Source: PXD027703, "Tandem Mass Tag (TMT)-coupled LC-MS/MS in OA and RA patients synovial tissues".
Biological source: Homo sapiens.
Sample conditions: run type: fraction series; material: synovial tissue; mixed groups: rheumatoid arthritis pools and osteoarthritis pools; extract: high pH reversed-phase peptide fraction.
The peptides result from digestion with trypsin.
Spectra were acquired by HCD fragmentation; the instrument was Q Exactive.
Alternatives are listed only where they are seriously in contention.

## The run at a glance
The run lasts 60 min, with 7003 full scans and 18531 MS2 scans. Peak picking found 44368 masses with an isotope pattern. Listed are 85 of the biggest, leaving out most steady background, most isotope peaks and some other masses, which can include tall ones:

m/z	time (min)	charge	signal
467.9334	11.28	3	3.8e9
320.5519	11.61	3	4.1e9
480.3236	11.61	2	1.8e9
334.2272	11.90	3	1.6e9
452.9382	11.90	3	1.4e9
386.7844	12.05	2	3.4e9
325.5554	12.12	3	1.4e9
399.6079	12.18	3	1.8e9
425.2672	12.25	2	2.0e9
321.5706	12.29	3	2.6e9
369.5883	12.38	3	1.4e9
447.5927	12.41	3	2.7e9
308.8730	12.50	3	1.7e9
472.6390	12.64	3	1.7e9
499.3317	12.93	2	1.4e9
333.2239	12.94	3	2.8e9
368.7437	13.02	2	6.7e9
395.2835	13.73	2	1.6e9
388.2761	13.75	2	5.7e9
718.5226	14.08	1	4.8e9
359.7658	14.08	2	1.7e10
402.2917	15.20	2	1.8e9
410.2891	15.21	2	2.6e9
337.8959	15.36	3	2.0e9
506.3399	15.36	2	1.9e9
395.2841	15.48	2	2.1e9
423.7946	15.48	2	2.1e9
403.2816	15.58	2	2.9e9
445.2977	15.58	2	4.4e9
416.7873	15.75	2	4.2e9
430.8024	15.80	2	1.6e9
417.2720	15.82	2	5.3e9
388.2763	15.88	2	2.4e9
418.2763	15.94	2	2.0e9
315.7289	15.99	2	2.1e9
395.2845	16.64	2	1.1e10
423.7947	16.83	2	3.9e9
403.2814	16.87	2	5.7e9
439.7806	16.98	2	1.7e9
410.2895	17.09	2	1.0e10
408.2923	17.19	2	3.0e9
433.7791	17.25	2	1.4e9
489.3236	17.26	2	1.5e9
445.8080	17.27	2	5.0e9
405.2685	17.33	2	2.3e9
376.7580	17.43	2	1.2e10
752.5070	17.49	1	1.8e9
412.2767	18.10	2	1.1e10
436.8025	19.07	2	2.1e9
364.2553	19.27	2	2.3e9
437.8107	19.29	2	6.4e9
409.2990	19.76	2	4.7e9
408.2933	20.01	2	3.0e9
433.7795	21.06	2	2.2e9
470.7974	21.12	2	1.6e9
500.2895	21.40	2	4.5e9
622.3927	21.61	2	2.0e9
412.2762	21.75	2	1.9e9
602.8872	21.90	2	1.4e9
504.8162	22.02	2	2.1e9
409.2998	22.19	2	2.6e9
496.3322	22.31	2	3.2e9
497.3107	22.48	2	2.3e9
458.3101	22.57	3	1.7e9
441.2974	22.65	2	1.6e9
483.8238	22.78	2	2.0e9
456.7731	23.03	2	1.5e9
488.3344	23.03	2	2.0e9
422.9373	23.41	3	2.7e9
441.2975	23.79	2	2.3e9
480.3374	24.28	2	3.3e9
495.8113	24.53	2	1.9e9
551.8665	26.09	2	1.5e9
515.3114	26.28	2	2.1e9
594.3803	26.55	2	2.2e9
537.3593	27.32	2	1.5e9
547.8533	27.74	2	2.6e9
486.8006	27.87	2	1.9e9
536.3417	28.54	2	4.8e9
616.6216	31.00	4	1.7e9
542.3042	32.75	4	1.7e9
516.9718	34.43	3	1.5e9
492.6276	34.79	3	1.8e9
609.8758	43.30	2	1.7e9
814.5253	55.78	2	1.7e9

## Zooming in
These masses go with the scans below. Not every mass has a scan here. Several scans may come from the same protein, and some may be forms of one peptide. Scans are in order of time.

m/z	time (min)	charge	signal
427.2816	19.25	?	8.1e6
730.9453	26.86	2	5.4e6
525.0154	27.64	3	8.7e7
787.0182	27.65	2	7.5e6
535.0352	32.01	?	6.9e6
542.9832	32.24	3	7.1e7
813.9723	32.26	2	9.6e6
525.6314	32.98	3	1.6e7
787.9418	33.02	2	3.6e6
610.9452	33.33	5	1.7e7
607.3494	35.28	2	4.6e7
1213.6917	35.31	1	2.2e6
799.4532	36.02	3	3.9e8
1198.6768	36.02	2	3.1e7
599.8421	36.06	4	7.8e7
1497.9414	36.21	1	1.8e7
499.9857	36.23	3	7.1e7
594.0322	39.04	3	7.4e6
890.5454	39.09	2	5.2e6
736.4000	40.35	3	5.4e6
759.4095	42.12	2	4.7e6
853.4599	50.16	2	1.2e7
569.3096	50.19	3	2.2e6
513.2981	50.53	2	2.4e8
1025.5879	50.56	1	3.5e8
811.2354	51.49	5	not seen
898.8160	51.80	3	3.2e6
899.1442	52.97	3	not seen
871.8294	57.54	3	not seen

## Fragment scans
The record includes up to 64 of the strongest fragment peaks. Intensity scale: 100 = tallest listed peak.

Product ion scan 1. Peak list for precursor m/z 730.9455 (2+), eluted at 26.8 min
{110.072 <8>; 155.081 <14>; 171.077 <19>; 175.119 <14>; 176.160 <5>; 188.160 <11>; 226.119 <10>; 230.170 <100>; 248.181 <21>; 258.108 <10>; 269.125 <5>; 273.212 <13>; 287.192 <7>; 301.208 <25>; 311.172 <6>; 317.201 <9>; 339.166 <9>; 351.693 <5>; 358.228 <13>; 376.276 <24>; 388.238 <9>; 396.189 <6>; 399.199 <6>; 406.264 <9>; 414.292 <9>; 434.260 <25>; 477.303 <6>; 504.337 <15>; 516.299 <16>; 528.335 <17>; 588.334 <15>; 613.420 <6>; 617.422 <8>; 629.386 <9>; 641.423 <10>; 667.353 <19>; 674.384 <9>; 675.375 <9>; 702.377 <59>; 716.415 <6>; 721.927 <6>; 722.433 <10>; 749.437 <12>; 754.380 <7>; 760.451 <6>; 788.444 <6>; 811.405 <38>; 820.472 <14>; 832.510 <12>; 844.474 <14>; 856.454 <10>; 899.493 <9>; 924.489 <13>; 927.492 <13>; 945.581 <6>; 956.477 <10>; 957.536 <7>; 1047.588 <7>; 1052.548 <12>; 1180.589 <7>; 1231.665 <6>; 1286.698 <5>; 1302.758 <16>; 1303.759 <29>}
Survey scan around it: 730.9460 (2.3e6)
Rank 1: [TMT6plex]-AINIAGTSQK[TMT6plex] (prob. 99%)
Ion assignments: 230.170 intact tag, 301.208 b_1, 376.276 y_1, 528.335 b_3, 504.337 y_2, 820.472 y_6, 273.212 a_1, 749.437 y_5, 641.423 b_4, 722.433 parent-NH3 2+, 414.292 b_2, 613.420 a_4

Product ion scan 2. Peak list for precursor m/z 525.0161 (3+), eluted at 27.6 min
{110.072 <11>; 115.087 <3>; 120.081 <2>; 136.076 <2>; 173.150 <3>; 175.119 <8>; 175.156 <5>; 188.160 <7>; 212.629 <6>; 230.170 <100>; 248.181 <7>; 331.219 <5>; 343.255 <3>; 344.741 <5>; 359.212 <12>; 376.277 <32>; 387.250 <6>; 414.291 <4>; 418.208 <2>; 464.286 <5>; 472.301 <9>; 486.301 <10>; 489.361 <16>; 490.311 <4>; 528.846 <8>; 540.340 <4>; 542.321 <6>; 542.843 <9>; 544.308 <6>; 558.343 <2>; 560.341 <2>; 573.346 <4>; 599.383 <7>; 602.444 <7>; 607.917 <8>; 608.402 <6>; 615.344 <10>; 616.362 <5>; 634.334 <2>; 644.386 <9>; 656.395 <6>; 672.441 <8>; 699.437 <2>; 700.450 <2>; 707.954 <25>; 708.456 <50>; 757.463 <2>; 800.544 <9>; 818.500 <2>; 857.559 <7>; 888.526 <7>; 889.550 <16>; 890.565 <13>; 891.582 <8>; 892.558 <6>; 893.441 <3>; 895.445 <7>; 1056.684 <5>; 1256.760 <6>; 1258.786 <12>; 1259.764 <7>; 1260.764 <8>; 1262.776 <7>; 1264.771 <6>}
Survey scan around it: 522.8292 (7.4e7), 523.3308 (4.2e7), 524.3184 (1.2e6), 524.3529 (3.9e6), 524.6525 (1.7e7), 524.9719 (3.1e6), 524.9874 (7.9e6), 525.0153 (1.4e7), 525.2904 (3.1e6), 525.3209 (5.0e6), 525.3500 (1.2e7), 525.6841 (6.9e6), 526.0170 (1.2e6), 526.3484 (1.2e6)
Rank 1: [TMT6plex]-EK[TMT6plex]GPTLLK[TMT6plex] (prob. 99%)
Ion assignments: 230.170 intact tag, 376.277 y_1, 489.361 y_2, 359.212 b_1, 486.301 b_5 2+, 542.843 b_6 2+, 800.544 y_5, 607.917 y_7 2+, 857.559 y_6, 599.383 b_7 2+, 602.444 y_3, 387.250 b_3 2+, 331.219 a_1, 699.437 b_2-NH3

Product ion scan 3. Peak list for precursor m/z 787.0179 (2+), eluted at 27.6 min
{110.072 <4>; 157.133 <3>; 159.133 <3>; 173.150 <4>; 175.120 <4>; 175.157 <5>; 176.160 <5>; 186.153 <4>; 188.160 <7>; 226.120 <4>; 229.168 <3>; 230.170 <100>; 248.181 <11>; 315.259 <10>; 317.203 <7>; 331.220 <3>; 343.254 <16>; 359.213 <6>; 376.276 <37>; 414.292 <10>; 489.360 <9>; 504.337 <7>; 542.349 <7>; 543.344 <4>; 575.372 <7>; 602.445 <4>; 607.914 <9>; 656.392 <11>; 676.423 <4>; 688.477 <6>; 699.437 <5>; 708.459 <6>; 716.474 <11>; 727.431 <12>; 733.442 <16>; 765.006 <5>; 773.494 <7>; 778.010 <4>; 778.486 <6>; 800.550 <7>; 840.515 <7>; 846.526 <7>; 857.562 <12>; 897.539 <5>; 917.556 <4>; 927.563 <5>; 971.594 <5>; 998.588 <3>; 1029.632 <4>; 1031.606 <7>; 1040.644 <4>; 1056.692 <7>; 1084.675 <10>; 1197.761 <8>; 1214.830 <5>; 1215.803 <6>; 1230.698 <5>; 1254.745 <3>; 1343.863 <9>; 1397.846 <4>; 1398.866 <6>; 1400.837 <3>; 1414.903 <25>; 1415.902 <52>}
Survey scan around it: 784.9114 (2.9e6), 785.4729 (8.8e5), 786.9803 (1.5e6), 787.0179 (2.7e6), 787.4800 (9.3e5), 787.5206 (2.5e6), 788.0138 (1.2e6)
Same neutral mass as scan 2, in a different charge state and at about the same time. Recurring here: scan 2's b_1, y_1, y_2, y_3, y_5, y_6 and y_7 2+.
Rank 1: [TMT6plex]-EK[TMT6plex]GPTLLK[TMT6plex] (prob. 99%)
Ion assignments: 230.170 intact tag, 376.276 y_1, 857.562 y_6, 716.474 b_2, 1084.675 b_6, 607.914 y_7 2+, 489.360 y_2, 1197.761 b_7, 800.550 y_5, 773.494 b_3, 359.213 b_1, 688.477 a_2, 1214.830 y_7, 971.594 b_5, 778.010 parent-H2O 2+, 602.445 y_3, 331.220 a_1

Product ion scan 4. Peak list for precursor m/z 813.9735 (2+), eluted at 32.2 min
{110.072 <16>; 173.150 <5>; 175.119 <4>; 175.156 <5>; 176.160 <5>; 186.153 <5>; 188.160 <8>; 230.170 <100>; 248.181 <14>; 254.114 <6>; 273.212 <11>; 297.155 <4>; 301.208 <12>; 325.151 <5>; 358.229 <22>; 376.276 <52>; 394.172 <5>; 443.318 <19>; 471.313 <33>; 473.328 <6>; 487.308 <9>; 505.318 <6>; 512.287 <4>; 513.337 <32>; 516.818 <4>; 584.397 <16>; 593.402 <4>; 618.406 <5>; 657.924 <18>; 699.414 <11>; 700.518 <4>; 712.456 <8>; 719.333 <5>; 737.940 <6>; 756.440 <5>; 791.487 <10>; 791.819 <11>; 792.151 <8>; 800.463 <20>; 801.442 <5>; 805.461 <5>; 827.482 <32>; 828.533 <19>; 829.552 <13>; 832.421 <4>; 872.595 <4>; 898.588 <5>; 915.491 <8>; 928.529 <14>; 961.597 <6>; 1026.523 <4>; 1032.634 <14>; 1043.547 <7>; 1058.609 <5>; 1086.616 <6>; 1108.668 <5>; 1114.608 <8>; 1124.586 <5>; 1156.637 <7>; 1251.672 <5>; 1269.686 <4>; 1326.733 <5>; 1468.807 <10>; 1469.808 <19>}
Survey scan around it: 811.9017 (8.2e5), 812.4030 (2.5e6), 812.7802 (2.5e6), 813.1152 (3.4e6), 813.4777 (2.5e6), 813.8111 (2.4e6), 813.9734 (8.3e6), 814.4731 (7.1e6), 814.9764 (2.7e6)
Rank 1: [TMT6plex]-AGIIQDTWHK[TMT6plex] (prob. 99%)
Ion assignments: 230.170 intact tag, 376.276 y_1, 471.313 b_3, 827.482 b_6, 513.337 y_2, 358.229 b_2, 800.463 y_4, 443.318 a_3, 584.397 b_4, 110.072 Imm-H, 928.529 b_7, 301.208 b_1, 699.414 y_3, 273.212 a_1, 712.456 b_5, 1114.608 b_8, 915.491 y_5, 1043.547 y_6, 1156.637 y_7, 1086.616 a_8, 1326.733 y_9, 1251.672 b_9, 805.461 parent-NH3 2+, 1026.523 y_6-NH3

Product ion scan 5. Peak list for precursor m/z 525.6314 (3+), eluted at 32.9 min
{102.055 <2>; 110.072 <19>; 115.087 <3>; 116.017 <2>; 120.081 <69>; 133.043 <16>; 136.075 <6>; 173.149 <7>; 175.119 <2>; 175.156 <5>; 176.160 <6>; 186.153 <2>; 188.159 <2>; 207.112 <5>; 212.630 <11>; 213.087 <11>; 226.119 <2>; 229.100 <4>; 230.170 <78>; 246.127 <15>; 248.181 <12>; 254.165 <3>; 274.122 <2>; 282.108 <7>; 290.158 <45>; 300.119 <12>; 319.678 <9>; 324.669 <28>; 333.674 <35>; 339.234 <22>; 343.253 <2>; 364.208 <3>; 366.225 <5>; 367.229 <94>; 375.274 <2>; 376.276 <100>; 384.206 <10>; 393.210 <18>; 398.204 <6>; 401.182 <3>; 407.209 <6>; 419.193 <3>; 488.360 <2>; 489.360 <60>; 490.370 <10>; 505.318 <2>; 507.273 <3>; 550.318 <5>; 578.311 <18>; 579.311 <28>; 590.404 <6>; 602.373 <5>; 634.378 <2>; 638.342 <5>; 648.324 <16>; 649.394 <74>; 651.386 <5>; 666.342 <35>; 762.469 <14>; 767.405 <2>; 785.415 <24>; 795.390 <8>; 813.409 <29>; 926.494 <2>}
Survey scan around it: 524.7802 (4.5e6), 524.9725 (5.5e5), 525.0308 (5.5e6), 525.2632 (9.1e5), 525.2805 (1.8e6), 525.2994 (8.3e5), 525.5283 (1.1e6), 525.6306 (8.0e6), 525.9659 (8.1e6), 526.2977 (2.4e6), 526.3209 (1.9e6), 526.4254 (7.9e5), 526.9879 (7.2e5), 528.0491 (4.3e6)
Rank 1: [TMT6plex]-HPN[Deamidated]SFIC[Carbamidomethyl]LK[TMT6plex] (prob. 98%)
Ion assignments: 376.276 y_1, 367.229 b_1, 230.170 intact tag, 649.394 y_3, 120.081 Imm-F, 489.360 y_2, 290.158 b_3 2+, 333.674 b_4 2+, 666.342 b_4, 813.409 b_5, 324.669 b_4-H2O 2+, 579.311 b_3, 785.415 a_5, 339.234 a_1, 110.072 Imm-H, 133.043 Imm-C(cam), 246.127 int IC[Carbamidomethyl]-CO, 762.469 y_4, 300.119 int PN[Deamidated]S, 213.087 int PN[Deamidated], 282.108 int PN[Deamidated]S-H2O, 407.209 b_5 2+, 398.204 b_5-H2O 2+, 638.342 a_4, 274.122 int IC[Carbamidomethyl], 926.494 b_6

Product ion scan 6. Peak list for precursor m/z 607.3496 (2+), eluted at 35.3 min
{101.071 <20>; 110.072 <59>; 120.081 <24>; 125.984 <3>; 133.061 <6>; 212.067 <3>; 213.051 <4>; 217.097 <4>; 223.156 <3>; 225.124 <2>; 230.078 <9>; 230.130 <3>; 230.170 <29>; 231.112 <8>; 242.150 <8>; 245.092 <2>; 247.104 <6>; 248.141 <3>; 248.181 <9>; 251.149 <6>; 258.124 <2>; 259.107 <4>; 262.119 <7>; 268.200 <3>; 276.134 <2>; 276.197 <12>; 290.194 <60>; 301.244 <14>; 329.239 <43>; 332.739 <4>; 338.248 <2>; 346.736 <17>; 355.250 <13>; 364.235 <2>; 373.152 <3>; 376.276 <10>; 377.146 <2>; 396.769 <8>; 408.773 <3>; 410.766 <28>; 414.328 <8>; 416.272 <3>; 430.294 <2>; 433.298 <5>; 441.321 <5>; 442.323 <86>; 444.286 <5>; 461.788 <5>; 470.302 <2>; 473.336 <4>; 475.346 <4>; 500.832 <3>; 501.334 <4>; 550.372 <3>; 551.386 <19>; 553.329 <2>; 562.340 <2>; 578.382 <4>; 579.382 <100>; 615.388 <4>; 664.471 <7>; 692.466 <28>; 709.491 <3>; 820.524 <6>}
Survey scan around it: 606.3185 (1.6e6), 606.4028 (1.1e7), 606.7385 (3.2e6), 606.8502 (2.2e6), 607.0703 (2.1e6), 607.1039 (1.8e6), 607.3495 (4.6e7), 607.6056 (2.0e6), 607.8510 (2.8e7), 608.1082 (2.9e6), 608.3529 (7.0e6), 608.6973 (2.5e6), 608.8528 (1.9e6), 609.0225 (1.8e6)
Rank 1: [TMT6plex]-VIHLQFNN (prob. 99%)
Ion assignments: 579.382 b_3, 442.323 b_2, 110.072 Imm-H, 329.239 b_1, 230.170 intact tag, 692.466 b_4, 410.766 b_5 2+, 120.081 Imm-F, 101.071 Imm-Q, 551.386 a_3, 346.736 b_4 2+, 301.244 a_1, 230.078 y_2-NH3, 242.150 int LQ, 414.328 a_2, 664.471 a_4, 262.119 int FN, 251.149 int IH, 820.524 b_5, 247.104 y_2, 133.061 y_1, 248.141 int QF-CO, 223.156 int IH-CO, 364.235 int IHL, 377.146 y_3-NH3, 276.134 int QF

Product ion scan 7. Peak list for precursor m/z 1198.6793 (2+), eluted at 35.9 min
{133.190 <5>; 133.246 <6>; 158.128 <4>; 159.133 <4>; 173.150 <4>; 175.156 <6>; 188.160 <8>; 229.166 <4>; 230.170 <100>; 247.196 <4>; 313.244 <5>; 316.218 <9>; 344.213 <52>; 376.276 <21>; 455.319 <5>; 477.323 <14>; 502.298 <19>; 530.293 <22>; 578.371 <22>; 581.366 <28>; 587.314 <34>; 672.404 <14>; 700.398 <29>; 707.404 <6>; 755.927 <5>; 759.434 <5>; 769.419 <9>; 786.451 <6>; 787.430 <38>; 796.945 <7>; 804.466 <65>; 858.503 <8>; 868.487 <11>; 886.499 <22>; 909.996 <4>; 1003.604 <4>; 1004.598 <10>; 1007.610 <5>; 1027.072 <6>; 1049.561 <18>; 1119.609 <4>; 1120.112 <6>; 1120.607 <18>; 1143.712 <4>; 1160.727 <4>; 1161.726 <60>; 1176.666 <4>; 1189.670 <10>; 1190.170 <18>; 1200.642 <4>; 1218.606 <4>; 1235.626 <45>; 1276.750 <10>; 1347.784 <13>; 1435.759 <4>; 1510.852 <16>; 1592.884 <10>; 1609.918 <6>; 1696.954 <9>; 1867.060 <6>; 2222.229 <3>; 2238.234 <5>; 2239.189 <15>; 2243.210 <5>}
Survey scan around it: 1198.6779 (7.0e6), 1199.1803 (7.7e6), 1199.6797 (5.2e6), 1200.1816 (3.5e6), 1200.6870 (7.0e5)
Rank 1: [TMT6plex]-NWGLSVYADK[TMT6plex]PETTK[TMT6plex] (prob. 99%)
Ion assignments: 230.170 intact tag, 804.466 y_5, 1161.726 y_6, 344.213 b_1, 1235.626 b_9, 787.430 b_5, 587.314 b_3, 700.398 b_4, 886.499 b_6, 530.293 b_2, 578.371 y_3, 376.276 y_1, 502.298 a_2, 1190.170 parent-NH3 2+, 1120.607 b_8, 1049.561 b_7, 1510.852 y_9, 477.323 y_2, 672.404 a_4, 1347.784 y_8, 868.487 b_6-H2O, 1276.750 y_7, 1189.670 parent-H2O 2+, 1592.884 b_10, 1696.954 y_11, 769.419 b_5-H2O, 316.218 a_1, 858.503 a_6, 796.945 b_10 2+, 786.451 y_5-H2O, 1027.072 y_14 2+, 1867.060 y_13, 1609.918 y_10, 759.434 a_5, 455.319 int K[TMT6plex]P, 755.927 y_9 2+, 909.996 b_12 2+, 1143.712 y_6-H2O, 1218.606 b_9-NH3

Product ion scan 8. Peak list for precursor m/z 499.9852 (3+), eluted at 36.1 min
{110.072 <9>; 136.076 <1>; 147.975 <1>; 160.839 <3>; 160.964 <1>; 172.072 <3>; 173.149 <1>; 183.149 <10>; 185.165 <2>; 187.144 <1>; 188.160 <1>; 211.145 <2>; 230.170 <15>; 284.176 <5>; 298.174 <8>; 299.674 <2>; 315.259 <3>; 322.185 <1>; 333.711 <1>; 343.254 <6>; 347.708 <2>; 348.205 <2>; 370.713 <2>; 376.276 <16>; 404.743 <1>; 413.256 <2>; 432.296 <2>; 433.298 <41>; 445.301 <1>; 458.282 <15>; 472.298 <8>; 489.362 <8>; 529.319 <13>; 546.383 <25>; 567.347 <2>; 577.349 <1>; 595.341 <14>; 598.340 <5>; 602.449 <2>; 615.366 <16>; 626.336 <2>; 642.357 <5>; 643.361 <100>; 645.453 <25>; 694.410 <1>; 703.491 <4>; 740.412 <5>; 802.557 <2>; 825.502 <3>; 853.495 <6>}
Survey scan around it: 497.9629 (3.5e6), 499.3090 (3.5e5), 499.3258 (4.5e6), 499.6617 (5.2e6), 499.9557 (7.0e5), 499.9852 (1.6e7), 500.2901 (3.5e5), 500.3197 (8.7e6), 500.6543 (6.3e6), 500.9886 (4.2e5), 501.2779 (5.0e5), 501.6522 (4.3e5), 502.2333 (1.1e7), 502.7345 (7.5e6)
Rank 1: [TMT6plex]-LEGNPIVLGK[TMT6plex] (prob. 99%)
Ion assignments: 643.361 b_4, 433.298 y_2, 546.383 y_3, 645.453 y_4, 615.366 a_4, 376.276 y_1, 230.170 intact tag, 529.319 b_3, 183.149 int PI-CO, 472.298 b_2, 343.254 b_1, 853.495 b_6, 740.412 b_5, 315.259 a_1, 825.502 a_6, 172.072 int GN, 626.336 b_4-NH3, 211.145 int PI
Likely interfering peptide: [TMT6plex]-LDHVVTIIK[TMT6plex], charge 3, m/z 499.33; its peaks: 458.282 b_2, 489.362 y_2, 595.341 b_3, 602.449 y_3, 694.410 b_4, 703.491 y_4, 802.557 y_5

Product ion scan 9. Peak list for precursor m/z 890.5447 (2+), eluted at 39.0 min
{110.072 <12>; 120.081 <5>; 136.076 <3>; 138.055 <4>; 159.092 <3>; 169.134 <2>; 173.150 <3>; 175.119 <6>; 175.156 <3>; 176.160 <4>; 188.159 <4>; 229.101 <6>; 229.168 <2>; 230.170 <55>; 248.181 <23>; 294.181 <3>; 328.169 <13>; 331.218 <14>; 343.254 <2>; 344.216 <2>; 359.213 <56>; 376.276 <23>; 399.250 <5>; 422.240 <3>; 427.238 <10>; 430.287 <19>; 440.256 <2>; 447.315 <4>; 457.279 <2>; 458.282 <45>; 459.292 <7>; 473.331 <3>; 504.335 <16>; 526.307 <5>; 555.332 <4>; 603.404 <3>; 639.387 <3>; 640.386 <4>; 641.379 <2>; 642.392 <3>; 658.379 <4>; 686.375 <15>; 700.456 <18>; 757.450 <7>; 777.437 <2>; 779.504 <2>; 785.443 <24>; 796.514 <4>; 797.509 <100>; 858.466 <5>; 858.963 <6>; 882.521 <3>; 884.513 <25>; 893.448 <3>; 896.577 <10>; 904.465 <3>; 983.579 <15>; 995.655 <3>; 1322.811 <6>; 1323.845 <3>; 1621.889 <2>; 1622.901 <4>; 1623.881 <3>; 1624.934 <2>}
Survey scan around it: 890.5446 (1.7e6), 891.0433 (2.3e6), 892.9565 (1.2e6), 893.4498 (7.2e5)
Rank 1: [TMT6plex]-EVPMVVVPPVGAK[TMT6plex] (prob. 99%)
Ion assignments: 797.509 y_6, 359.213 b_1, 230.170 intact tag, 458.282 b_2, 884.513 b_6, 785.443 b_5, 376.276 y_1, 430.287 a_2, 700.456 y_5, 504.335 y_3, 983.579 b_7, 686.375 b_4, 331.218 a_1, 328.169 int VPM, 427.238 int VPMV, 896.577 y_7, 757.450 a_5, 229.101 int PM, 1322.811 y_11, 526.307 int PMVVV, 658.379 a_4, 447.315 y_2, 555.332 b_3, 995.655 y_8, 603.404 y_4, 422.240 int PPVGA, 294.181 int VPP

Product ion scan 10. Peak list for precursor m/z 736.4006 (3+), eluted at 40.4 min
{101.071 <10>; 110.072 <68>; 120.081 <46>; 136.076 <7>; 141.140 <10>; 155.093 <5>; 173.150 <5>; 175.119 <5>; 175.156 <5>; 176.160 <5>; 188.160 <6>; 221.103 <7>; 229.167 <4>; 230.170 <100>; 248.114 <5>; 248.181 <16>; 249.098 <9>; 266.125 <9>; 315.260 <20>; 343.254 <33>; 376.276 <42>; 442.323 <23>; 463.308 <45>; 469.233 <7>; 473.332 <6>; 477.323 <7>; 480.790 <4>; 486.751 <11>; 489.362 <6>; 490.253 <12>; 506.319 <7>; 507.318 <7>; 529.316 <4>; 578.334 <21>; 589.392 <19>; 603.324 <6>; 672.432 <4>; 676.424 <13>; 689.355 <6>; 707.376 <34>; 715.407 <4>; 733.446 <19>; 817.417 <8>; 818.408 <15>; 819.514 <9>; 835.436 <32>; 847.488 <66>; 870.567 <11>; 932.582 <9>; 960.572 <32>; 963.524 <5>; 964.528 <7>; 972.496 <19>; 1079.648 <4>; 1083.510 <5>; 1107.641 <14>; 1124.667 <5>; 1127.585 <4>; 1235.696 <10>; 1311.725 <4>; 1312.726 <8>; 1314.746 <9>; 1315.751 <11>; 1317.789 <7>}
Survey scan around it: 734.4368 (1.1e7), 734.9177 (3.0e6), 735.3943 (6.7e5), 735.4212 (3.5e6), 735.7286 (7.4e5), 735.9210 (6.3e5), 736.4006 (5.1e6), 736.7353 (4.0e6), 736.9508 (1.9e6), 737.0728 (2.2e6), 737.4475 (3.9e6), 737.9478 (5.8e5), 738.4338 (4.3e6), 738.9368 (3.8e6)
Rank 1: [TMT6plex]-IVFSGNLFQHQEDSK[TMT6plex] (prob. 99%)
Ion assignments: 230.170 intact tag, 110.072 Imm-H, 847.488 b_6, 120.081 Imm-F, 463.308 y_2, 376.276 y_1, 707.376 y_4, 343.254 b_1, 960.572 b_7, 835.436 y_5, 442.323 b_2, 578.334 y_3, 315.260 a_1, 733.446 b_5, 589.392 b_3, 972.496 y_6, 818.408 y_5-NH3, 1107.641 b_8, 676.424 b_4, 486.751 y_6 2+, 1235.696 b_9, 101.071 Imm-Q, 266.125 int QH, 932.582 a_7, 1079.648 a_8

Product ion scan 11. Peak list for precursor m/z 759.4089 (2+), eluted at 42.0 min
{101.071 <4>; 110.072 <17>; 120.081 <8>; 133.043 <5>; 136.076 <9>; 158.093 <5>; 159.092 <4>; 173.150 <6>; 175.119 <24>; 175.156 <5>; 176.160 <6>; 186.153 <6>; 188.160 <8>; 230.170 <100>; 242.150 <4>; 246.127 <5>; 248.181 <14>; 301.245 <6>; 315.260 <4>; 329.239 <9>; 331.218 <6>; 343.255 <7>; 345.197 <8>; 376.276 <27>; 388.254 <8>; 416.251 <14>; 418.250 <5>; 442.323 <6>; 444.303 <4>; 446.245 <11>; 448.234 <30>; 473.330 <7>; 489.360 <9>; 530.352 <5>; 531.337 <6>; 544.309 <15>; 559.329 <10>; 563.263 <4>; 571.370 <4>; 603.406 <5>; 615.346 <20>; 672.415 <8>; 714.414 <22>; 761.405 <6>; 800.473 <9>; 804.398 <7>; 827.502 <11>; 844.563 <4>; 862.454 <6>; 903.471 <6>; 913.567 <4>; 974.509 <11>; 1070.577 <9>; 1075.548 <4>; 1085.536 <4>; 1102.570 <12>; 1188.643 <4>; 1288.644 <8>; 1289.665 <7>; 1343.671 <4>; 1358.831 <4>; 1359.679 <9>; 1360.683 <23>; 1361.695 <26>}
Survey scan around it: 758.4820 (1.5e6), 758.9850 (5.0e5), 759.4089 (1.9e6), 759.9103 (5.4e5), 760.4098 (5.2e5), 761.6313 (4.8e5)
Rank 1: [TMT6plex]-WQAVLQDC[Carbamidomethyl]IR (prob. 99%)
Ion assignments: 230.170 intact tag, 448.234 y_3, 175.119 y_1, 714.414 b_4, 615.346 b_3, 544.309 b_2, 416.251 b_1, 1102.570 y_9, 974.509 y_8, 827.502 b_5, 1070.577 b_7, 388.254 a_1, 804.398 y_6, 903.471 y_7, 133.043 Imm-C(cam), 158.093 y_1-NH3, 1085.536 y_9-NH3, 159.092 Imm-W, 101.071 Imm-Q, 563.263 y_4
Likely interfering peptide: [TMT6plex]-DTILQLNLK[TMT6plex], charge 2, m/z 758.48; its peaks: 376.276 y_1, 446.245 b_2, 489.360 y_2, 559.329 b_3, 603.406 y_3, 672.415 b_4, 800.473 b_5

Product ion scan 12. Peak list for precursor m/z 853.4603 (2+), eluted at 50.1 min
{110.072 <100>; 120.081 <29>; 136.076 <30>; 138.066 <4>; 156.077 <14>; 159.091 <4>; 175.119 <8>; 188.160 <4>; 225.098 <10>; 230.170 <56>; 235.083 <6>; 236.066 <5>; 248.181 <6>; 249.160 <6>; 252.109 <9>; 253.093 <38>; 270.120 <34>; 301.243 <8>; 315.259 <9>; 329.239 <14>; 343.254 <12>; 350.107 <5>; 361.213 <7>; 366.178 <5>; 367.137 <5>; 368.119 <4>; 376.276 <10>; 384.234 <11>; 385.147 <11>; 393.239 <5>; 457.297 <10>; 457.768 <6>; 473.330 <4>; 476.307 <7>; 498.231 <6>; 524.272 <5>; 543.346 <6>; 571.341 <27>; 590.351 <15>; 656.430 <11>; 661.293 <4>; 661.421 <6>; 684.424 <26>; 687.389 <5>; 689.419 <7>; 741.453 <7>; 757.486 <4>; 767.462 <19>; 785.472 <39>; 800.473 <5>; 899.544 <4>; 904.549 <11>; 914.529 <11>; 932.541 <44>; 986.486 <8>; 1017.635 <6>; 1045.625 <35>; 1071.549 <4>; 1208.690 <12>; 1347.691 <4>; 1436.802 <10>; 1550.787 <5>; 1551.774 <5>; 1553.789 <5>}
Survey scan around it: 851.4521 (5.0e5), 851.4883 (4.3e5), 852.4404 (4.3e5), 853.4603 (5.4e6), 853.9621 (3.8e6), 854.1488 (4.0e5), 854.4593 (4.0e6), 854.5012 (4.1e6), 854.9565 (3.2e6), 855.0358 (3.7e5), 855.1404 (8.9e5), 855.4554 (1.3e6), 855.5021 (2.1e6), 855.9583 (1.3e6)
Rank 1: [TMT6plex]-LNNLTFLYLDHN (prob. 99%)
Ion assignments: 110.072 Imm-H, 230.170 intact tag, 932.541 b_6, 785.472 b_5, 253.093 y_2-NH3, 1045.625 b_7, 270.120 y_2, 136.076 Imm-Y, 120.081 Imm-F, 571.341 b_3, 684.424 b_4, 767.462 b_5-H2O, 1208.690 b_8, 343.254 b_1, 385.147 y_3, 914.529 b_6-H2O, 656.430 a_4, 904.549 a_6, 457.297 b_2, 1436.802 b_10, 252.109 y_2-H2O, 315.259 a_1, 543.346 a_3, 1017.635 a_7, 498.231 y_4, 366.178 int LDH, 367.137 y_3-H2O, 368.119 y_3-NH3, 661.293 y_5

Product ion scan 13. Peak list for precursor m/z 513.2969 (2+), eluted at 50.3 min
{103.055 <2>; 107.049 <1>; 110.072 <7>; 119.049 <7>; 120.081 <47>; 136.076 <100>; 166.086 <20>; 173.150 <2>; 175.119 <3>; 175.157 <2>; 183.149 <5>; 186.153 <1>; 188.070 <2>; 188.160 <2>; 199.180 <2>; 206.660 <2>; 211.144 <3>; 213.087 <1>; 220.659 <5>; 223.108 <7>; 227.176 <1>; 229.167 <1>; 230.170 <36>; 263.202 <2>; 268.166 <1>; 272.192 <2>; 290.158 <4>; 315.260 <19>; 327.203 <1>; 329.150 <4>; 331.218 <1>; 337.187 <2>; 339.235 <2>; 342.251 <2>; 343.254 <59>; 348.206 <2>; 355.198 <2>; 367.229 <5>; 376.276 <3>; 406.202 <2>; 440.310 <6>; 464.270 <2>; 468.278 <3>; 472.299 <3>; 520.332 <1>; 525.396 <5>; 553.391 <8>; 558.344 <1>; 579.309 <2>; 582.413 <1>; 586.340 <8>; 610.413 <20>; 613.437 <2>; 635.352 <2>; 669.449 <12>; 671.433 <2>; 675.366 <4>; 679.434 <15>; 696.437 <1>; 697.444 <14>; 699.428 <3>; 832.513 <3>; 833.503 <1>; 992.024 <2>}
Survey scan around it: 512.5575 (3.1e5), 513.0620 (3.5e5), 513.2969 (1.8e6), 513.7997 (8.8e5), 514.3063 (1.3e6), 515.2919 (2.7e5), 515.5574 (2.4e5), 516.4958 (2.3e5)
Rank 1: [TMT6plex]-LPIGSYF (prob. 99%)
Ion assignments: 136.076 Imm-Y, 343.254 b_1, 120.081 Imm-F, 230.170 intact tag, 166.086 y_1, 610.413 b_4, 315.260 a_1, 679.434 b_5-H2O, 697.444 b_5, 669.449 a_5, 553.391 b_3, 440.310 b_2, 183.149 int PI-CO, 525.396 a_3, 329.150 y_2, 211.144 int PI, 355.198 int PIGS, 268.166 int PIG

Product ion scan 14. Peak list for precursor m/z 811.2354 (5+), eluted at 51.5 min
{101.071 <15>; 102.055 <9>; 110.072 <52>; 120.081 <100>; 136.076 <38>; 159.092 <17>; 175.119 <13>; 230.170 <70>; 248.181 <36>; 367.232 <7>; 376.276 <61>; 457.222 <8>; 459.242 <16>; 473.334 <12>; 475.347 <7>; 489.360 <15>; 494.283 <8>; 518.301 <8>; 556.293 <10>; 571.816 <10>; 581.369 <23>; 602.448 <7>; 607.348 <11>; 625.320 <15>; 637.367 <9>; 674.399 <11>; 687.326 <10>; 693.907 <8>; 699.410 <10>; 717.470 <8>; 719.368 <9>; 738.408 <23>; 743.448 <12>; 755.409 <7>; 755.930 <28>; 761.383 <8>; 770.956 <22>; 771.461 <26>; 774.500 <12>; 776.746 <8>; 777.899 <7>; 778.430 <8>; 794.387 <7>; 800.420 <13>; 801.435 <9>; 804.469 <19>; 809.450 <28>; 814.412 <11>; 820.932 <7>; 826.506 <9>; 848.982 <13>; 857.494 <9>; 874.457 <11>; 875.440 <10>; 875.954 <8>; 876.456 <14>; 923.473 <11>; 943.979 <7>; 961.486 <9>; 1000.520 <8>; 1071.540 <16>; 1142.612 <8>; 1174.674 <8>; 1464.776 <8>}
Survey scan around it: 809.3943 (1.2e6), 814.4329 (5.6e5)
Against scan 7, this peptide measures about 1655.80 Da heavier. Shared peaks include that scan's y_1, y_5 and y_9 2+.
Rank 1: [TMT6plex]-TYMLAFDVNDEK[TMT6plex]NWGLSVYADK[TMT6plex]PETTK[TMT6plex] (prob. 90%)
Ion assignments: 120.081 Imm-F, 230.170 intact tag, 376.276 y_1, 136.076 Imm-Y, 809.450 b_5, 755.930 y_9 2+, 738.408 b_4, 581.369 y_6 2+, 804.469 y_5, 159.092 Imm-W, 1071.540 b_7, 625.320 b_3, 848.982 y_11 2+, 674.399 y_8 2+, 102.055 Imm-E, 1000.520 b_13 2+, 494.283 b_2

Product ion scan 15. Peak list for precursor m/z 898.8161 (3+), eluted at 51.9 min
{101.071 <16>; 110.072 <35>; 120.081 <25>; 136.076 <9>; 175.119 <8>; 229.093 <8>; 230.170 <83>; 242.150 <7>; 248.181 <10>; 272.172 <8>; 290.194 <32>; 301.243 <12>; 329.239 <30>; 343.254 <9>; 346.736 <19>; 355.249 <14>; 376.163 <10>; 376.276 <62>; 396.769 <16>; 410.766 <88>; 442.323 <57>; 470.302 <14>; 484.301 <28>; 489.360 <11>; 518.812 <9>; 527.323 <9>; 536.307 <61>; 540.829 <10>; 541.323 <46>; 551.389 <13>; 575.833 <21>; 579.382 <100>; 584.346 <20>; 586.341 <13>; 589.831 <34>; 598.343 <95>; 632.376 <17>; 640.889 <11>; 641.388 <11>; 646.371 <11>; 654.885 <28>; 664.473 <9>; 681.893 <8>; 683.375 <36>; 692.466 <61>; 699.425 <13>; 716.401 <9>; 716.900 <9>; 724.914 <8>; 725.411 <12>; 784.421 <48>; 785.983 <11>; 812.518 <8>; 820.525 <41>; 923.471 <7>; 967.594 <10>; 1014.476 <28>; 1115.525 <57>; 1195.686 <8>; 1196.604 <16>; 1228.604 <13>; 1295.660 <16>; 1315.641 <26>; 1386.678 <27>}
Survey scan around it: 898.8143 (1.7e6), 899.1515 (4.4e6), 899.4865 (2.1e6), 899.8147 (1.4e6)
Against scan 6, the neutral mass is about 1480.74 Da heavier. Shared peaks include scan 6's b_1, b_2, b_3, b_4, b_4 2+, b_5 and b_5 2+.
Rank 1: [TMT6plex]-VIHLQFNNIASITDDTFC[Carbamidomethyl]K[TMT6plex] (prob. 99%)
Ion assignments: 579.382 b_3, 598.343 b_8 2+, 410.766 b_5 2+, 230.170 intact tag, 376.276 y_1, 692.466 b_4, 536.307 y_2, 1115.525 y_7, 442.323 b_2, 784.421 y_4, 541.323 b_7 2+, 820.525 b_5, 683.375 y_3, 110.072 Imm-H, 589.831 b_8-NH3 2+, 290.194 b_3 2+, 329.239 b_1, 654.885 b_9 2+, 484.301 b_6 2+, 1014.476 y_6, 1386.678 y_10, 1315.641 y_9, 120.081 Imm-F, 346.736 b_4 2+, 101.071 Imm-Q, 551.389 a_3, 1228.604 y_8, 725.411 b_11-NH3 2+, 301.243 a_1, 646.371 b_9-NH3 2+, 967.594 b_6, 376.163 int FNN, 664.473 a_4, 724.914 b_11-H2O 2+, 1195.686 b_8, 229.093 int NN, 681.893 b_10-NH3 2+, 242.150 int LQ

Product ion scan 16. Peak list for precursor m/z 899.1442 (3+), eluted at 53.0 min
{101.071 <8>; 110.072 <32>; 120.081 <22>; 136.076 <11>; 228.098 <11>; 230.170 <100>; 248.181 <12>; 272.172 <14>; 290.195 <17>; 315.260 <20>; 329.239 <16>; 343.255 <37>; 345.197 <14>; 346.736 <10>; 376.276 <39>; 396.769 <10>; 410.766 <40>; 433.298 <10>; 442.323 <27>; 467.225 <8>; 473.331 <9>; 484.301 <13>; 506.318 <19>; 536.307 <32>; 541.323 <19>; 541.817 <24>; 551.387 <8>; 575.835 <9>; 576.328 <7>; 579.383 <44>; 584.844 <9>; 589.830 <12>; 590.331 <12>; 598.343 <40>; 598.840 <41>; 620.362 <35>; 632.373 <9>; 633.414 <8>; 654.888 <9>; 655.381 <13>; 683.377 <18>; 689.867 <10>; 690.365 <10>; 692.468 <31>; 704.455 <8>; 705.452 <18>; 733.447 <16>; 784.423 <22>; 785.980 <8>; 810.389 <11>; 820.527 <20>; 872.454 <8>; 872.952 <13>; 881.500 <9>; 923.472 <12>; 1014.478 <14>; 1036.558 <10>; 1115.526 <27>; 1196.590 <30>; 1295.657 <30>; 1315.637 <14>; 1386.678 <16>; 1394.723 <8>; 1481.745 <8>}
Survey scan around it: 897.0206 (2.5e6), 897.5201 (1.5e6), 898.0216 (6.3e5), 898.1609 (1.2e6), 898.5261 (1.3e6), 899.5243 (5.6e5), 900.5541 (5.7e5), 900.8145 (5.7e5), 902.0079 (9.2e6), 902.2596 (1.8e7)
Compared with scan 15, the neutral mass is about 0.98 Da heavier. Recurring here: scan 15's y_1, y_2, y_3, y_4, y_6, y_7, y_9 and y_10. Moved by the same mass, divided by the ion's charge: that scan's b_8 2+ to 598.840, b_9 2+ to 655.381.
Rank 1: [TMT6plex]-VIHLQFNN[Deamidated]IASITDDTFC[Carbamidomethyl]K[TMT6plex] (prob. 50%); else [TMT6plex]-VIHLQFN[Deamidated]NIASITDDTFC[Carbamidomethyl]K[TMT6plex] (prob. 35%); else [TMT6plex]-VIHLQFNNIASITDDTFC[Carbamidomethyl]K[TMT6plex] selected as M+1 (prob. 10%)
Ion assignments for the first candidate: 230.170 intact tag, 579.383 b_3, 598.840 b_8 2+, 410.766 b_5 2+, 376.276 y_1, 110.072 Imm-H, 536.307 y_2, 692.468 b_4, 1115.526 y_7, 442.323 b_2, 120.081 Imm-F, 784.423 y_4, 820.527 b_5, 541.323 b_7 2+, 683.377 y_3, 290.195 b_3 2+, 1386.678 y_10, 329.239 b_1, 1315.637 y_9, 1014.478 y_6, 655.381 b_9 2+, 484.301 b_6 2+, 590.331 b_8-H2O 2+ isotope, 589.830 b_8-H2O 2+, 346.736 b_4 2+, 1481.745 y_11-H2O, 101.071 Imm-Q, 551.387 a_3

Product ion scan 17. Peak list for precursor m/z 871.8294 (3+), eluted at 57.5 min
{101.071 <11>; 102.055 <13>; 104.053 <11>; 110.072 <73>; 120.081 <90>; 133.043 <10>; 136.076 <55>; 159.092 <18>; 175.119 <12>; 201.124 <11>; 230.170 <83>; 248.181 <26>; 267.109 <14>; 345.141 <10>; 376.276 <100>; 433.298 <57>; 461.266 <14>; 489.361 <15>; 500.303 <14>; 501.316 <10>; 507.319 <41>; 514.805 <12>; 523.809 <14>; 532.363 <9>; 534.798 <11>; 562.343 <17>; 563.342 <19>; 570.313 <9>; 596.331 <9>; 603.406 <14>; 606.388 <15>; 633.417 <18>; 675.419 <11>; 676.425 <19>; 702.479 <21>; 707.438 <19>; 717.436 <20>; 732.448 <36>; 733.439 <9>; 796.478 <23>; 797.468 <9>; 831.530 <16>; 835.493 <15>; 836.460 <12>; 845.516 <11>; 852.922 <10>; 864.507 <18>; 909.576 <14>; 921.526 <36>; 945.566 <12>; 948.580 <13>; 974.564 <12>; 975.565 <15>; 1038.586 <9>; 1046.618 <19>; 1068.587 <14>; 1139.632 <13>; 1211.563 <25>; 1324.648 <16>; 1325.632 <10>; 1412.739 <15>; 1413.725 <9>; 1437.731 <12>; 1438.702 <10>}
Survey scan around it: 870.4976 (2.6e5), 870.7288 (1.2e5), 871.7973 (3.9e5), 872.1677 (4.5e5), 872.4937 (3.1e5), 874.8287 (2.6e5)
Rank 1: [TMT6plex]-FILVENTYEEVVLQTVMK[TMT6plex] (prob. 99%)
Ion assignments: 376.276 y_1, 120.081 Imm-F, 230.170 intact tag, 136.076 Imm-Y, 507.319 y_2, 702.479 b_4, 707.438 y_4, 1046.618 b_7, 831.530 b_5, 835.493 y_5, 606.388 y_3, 603.406 b_3, 102.055 Imm-E, 948.580 y_6, 945.566 b_6, 101.071 Imm-Q, 104.053 Imm-M, 345.141 int ENT

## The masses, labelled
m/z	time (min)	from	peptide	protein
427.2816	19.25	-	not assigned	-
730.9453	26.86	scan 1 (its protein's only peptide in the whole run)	[TMT6plex]-AINIAGTSQK[TMT6plex]	HMCN1 (rests on one peptide)
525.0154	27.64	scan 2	[TMT6plex]-EK[TMT6plex]GPTLLK[TMT6plex]	RRBP1
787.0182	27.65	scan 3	[TMT6plex]-EK[TMT6plex]GPTLLK[TMT6plex]	RRBP1
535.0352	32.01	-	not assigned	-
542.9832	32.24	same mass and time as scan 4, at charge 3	[TMT6plex]-AGIIQDTWHK[TMT6plex]	RRBP1
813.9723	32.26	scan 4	[TMT6plex]-AGIIQDTWHK[TMT6plex]	RRBP1
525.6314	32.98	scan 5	[TMT6plex]-HPN[Deamidated]SFIC[Carbamidomethyl]LK[TMT6plex]	OGN
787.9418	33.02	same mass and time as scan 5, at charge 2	[TMT6plex]-HPN[Deamidated]SFIC[Carbamidomethyl]LK[TMT6plex]	OGN
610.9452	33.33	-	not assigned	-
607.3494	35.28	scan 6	[TMT6plex]-VIHLQFNN	OGN
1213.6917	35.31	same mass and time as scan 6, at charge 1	[TMT6plex]-VIHLQFNN	OGN
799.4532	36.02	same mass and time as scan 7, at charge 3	[TMT6plex]-NWGLSVYADK[TMT6plex]PETTK[TMT6plex]	ORM1
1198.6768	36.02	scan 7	[TMT6plex]-NWGLSVYADK[TMT6plex]PETTK[TMT6plex]	ORM1
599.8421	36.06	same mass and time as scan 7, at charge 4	[TMT6plex]-NWGLSVYADK[TMT6plex]PETTK[TMT6plex]	ORM1
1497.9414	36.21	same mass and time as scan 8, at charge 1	[TMT6plex]-LEGNPIVLGK[TMT6plex]	OGN
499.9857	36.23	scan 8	[TMT6plex]-LEGNPIVLGK[TMT6plex]	OGN
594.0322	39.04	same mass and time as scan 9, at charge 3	[TMT6plex]-EVPMVVVPPVGAK[TMT6plex]	RRBP1
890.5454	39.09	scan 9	[TMT6plex]-EVPMVVVPPVGAK[TMT6plex]	RRBP1
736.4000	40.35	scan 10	[TMT6plex]-IVFSGNLFQHQEDSK[TMT6plex]	NIBAN2
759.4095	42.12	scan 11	[TMT6plex]-WQAVLQDC[Carbamidomethyl]IR	NIBAN2
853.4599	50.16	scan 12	[TMT6plex]-LNNLTFLYLDHN	OGN
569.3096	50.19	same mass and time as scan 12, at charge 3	[TMT6plex]-LNNLTFLYLDHN	OGN
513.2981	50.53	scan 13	[TMT6plex]-LPIGSYF	OGN
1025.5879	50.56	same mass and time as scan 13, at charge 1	[TMT6plex]-LPIGSYF	OGN
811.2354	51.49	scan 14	[TMT6plex]-TYMLAFDVNDEK[TMT6plex]NWGLSVYADK[TMT6plex]PETTK[TMT6plex]	ORM1
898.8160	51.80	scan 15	[TMT6plex]-VIHLQFNNIASITDDTFC[Carbamidomethyl]K[TMT6plex]	OGN
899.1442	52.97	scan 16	[TMT6plex]-VIHLQFNN[Deamidated]IASITDDTFC[Carbamidomethyl]K[TMT6plex] (modification uncertain)	OGN
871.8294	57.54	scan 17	[TMT6plex]-FILVENTYEEVVLQTVMK[TMT6plex]	NIBAN2

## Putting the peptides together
- Scans 2, 3, 4 and 9: 3 peptides of Ribosome-binding protein 1 (RRBP1, Q9P2E9). These scans cover residues 176-188, 678-687 and 1091-1098 of its 1410 residues.
- Scans 5, 6, 8, 12, 13, 15 and 16: 6 peptides of Mimecan (OGN, P20774). These scans cover residues 212-223, 238-256, 272-290 and 292-298 of its 298 residues.
- Scans 7 and 14: 2 peptides of Alpha-1-acid glycoprotein 1 (ORM1, P02763). These scans cover residues 127-153 of its 201 residues.
- Scans 10, 11 and 17: 3 peptides of Protein Niban 2 (NIBAN2, Q96TA1). These scans cover residues 69-83, 183-192 and 530-547 of its 746 residues.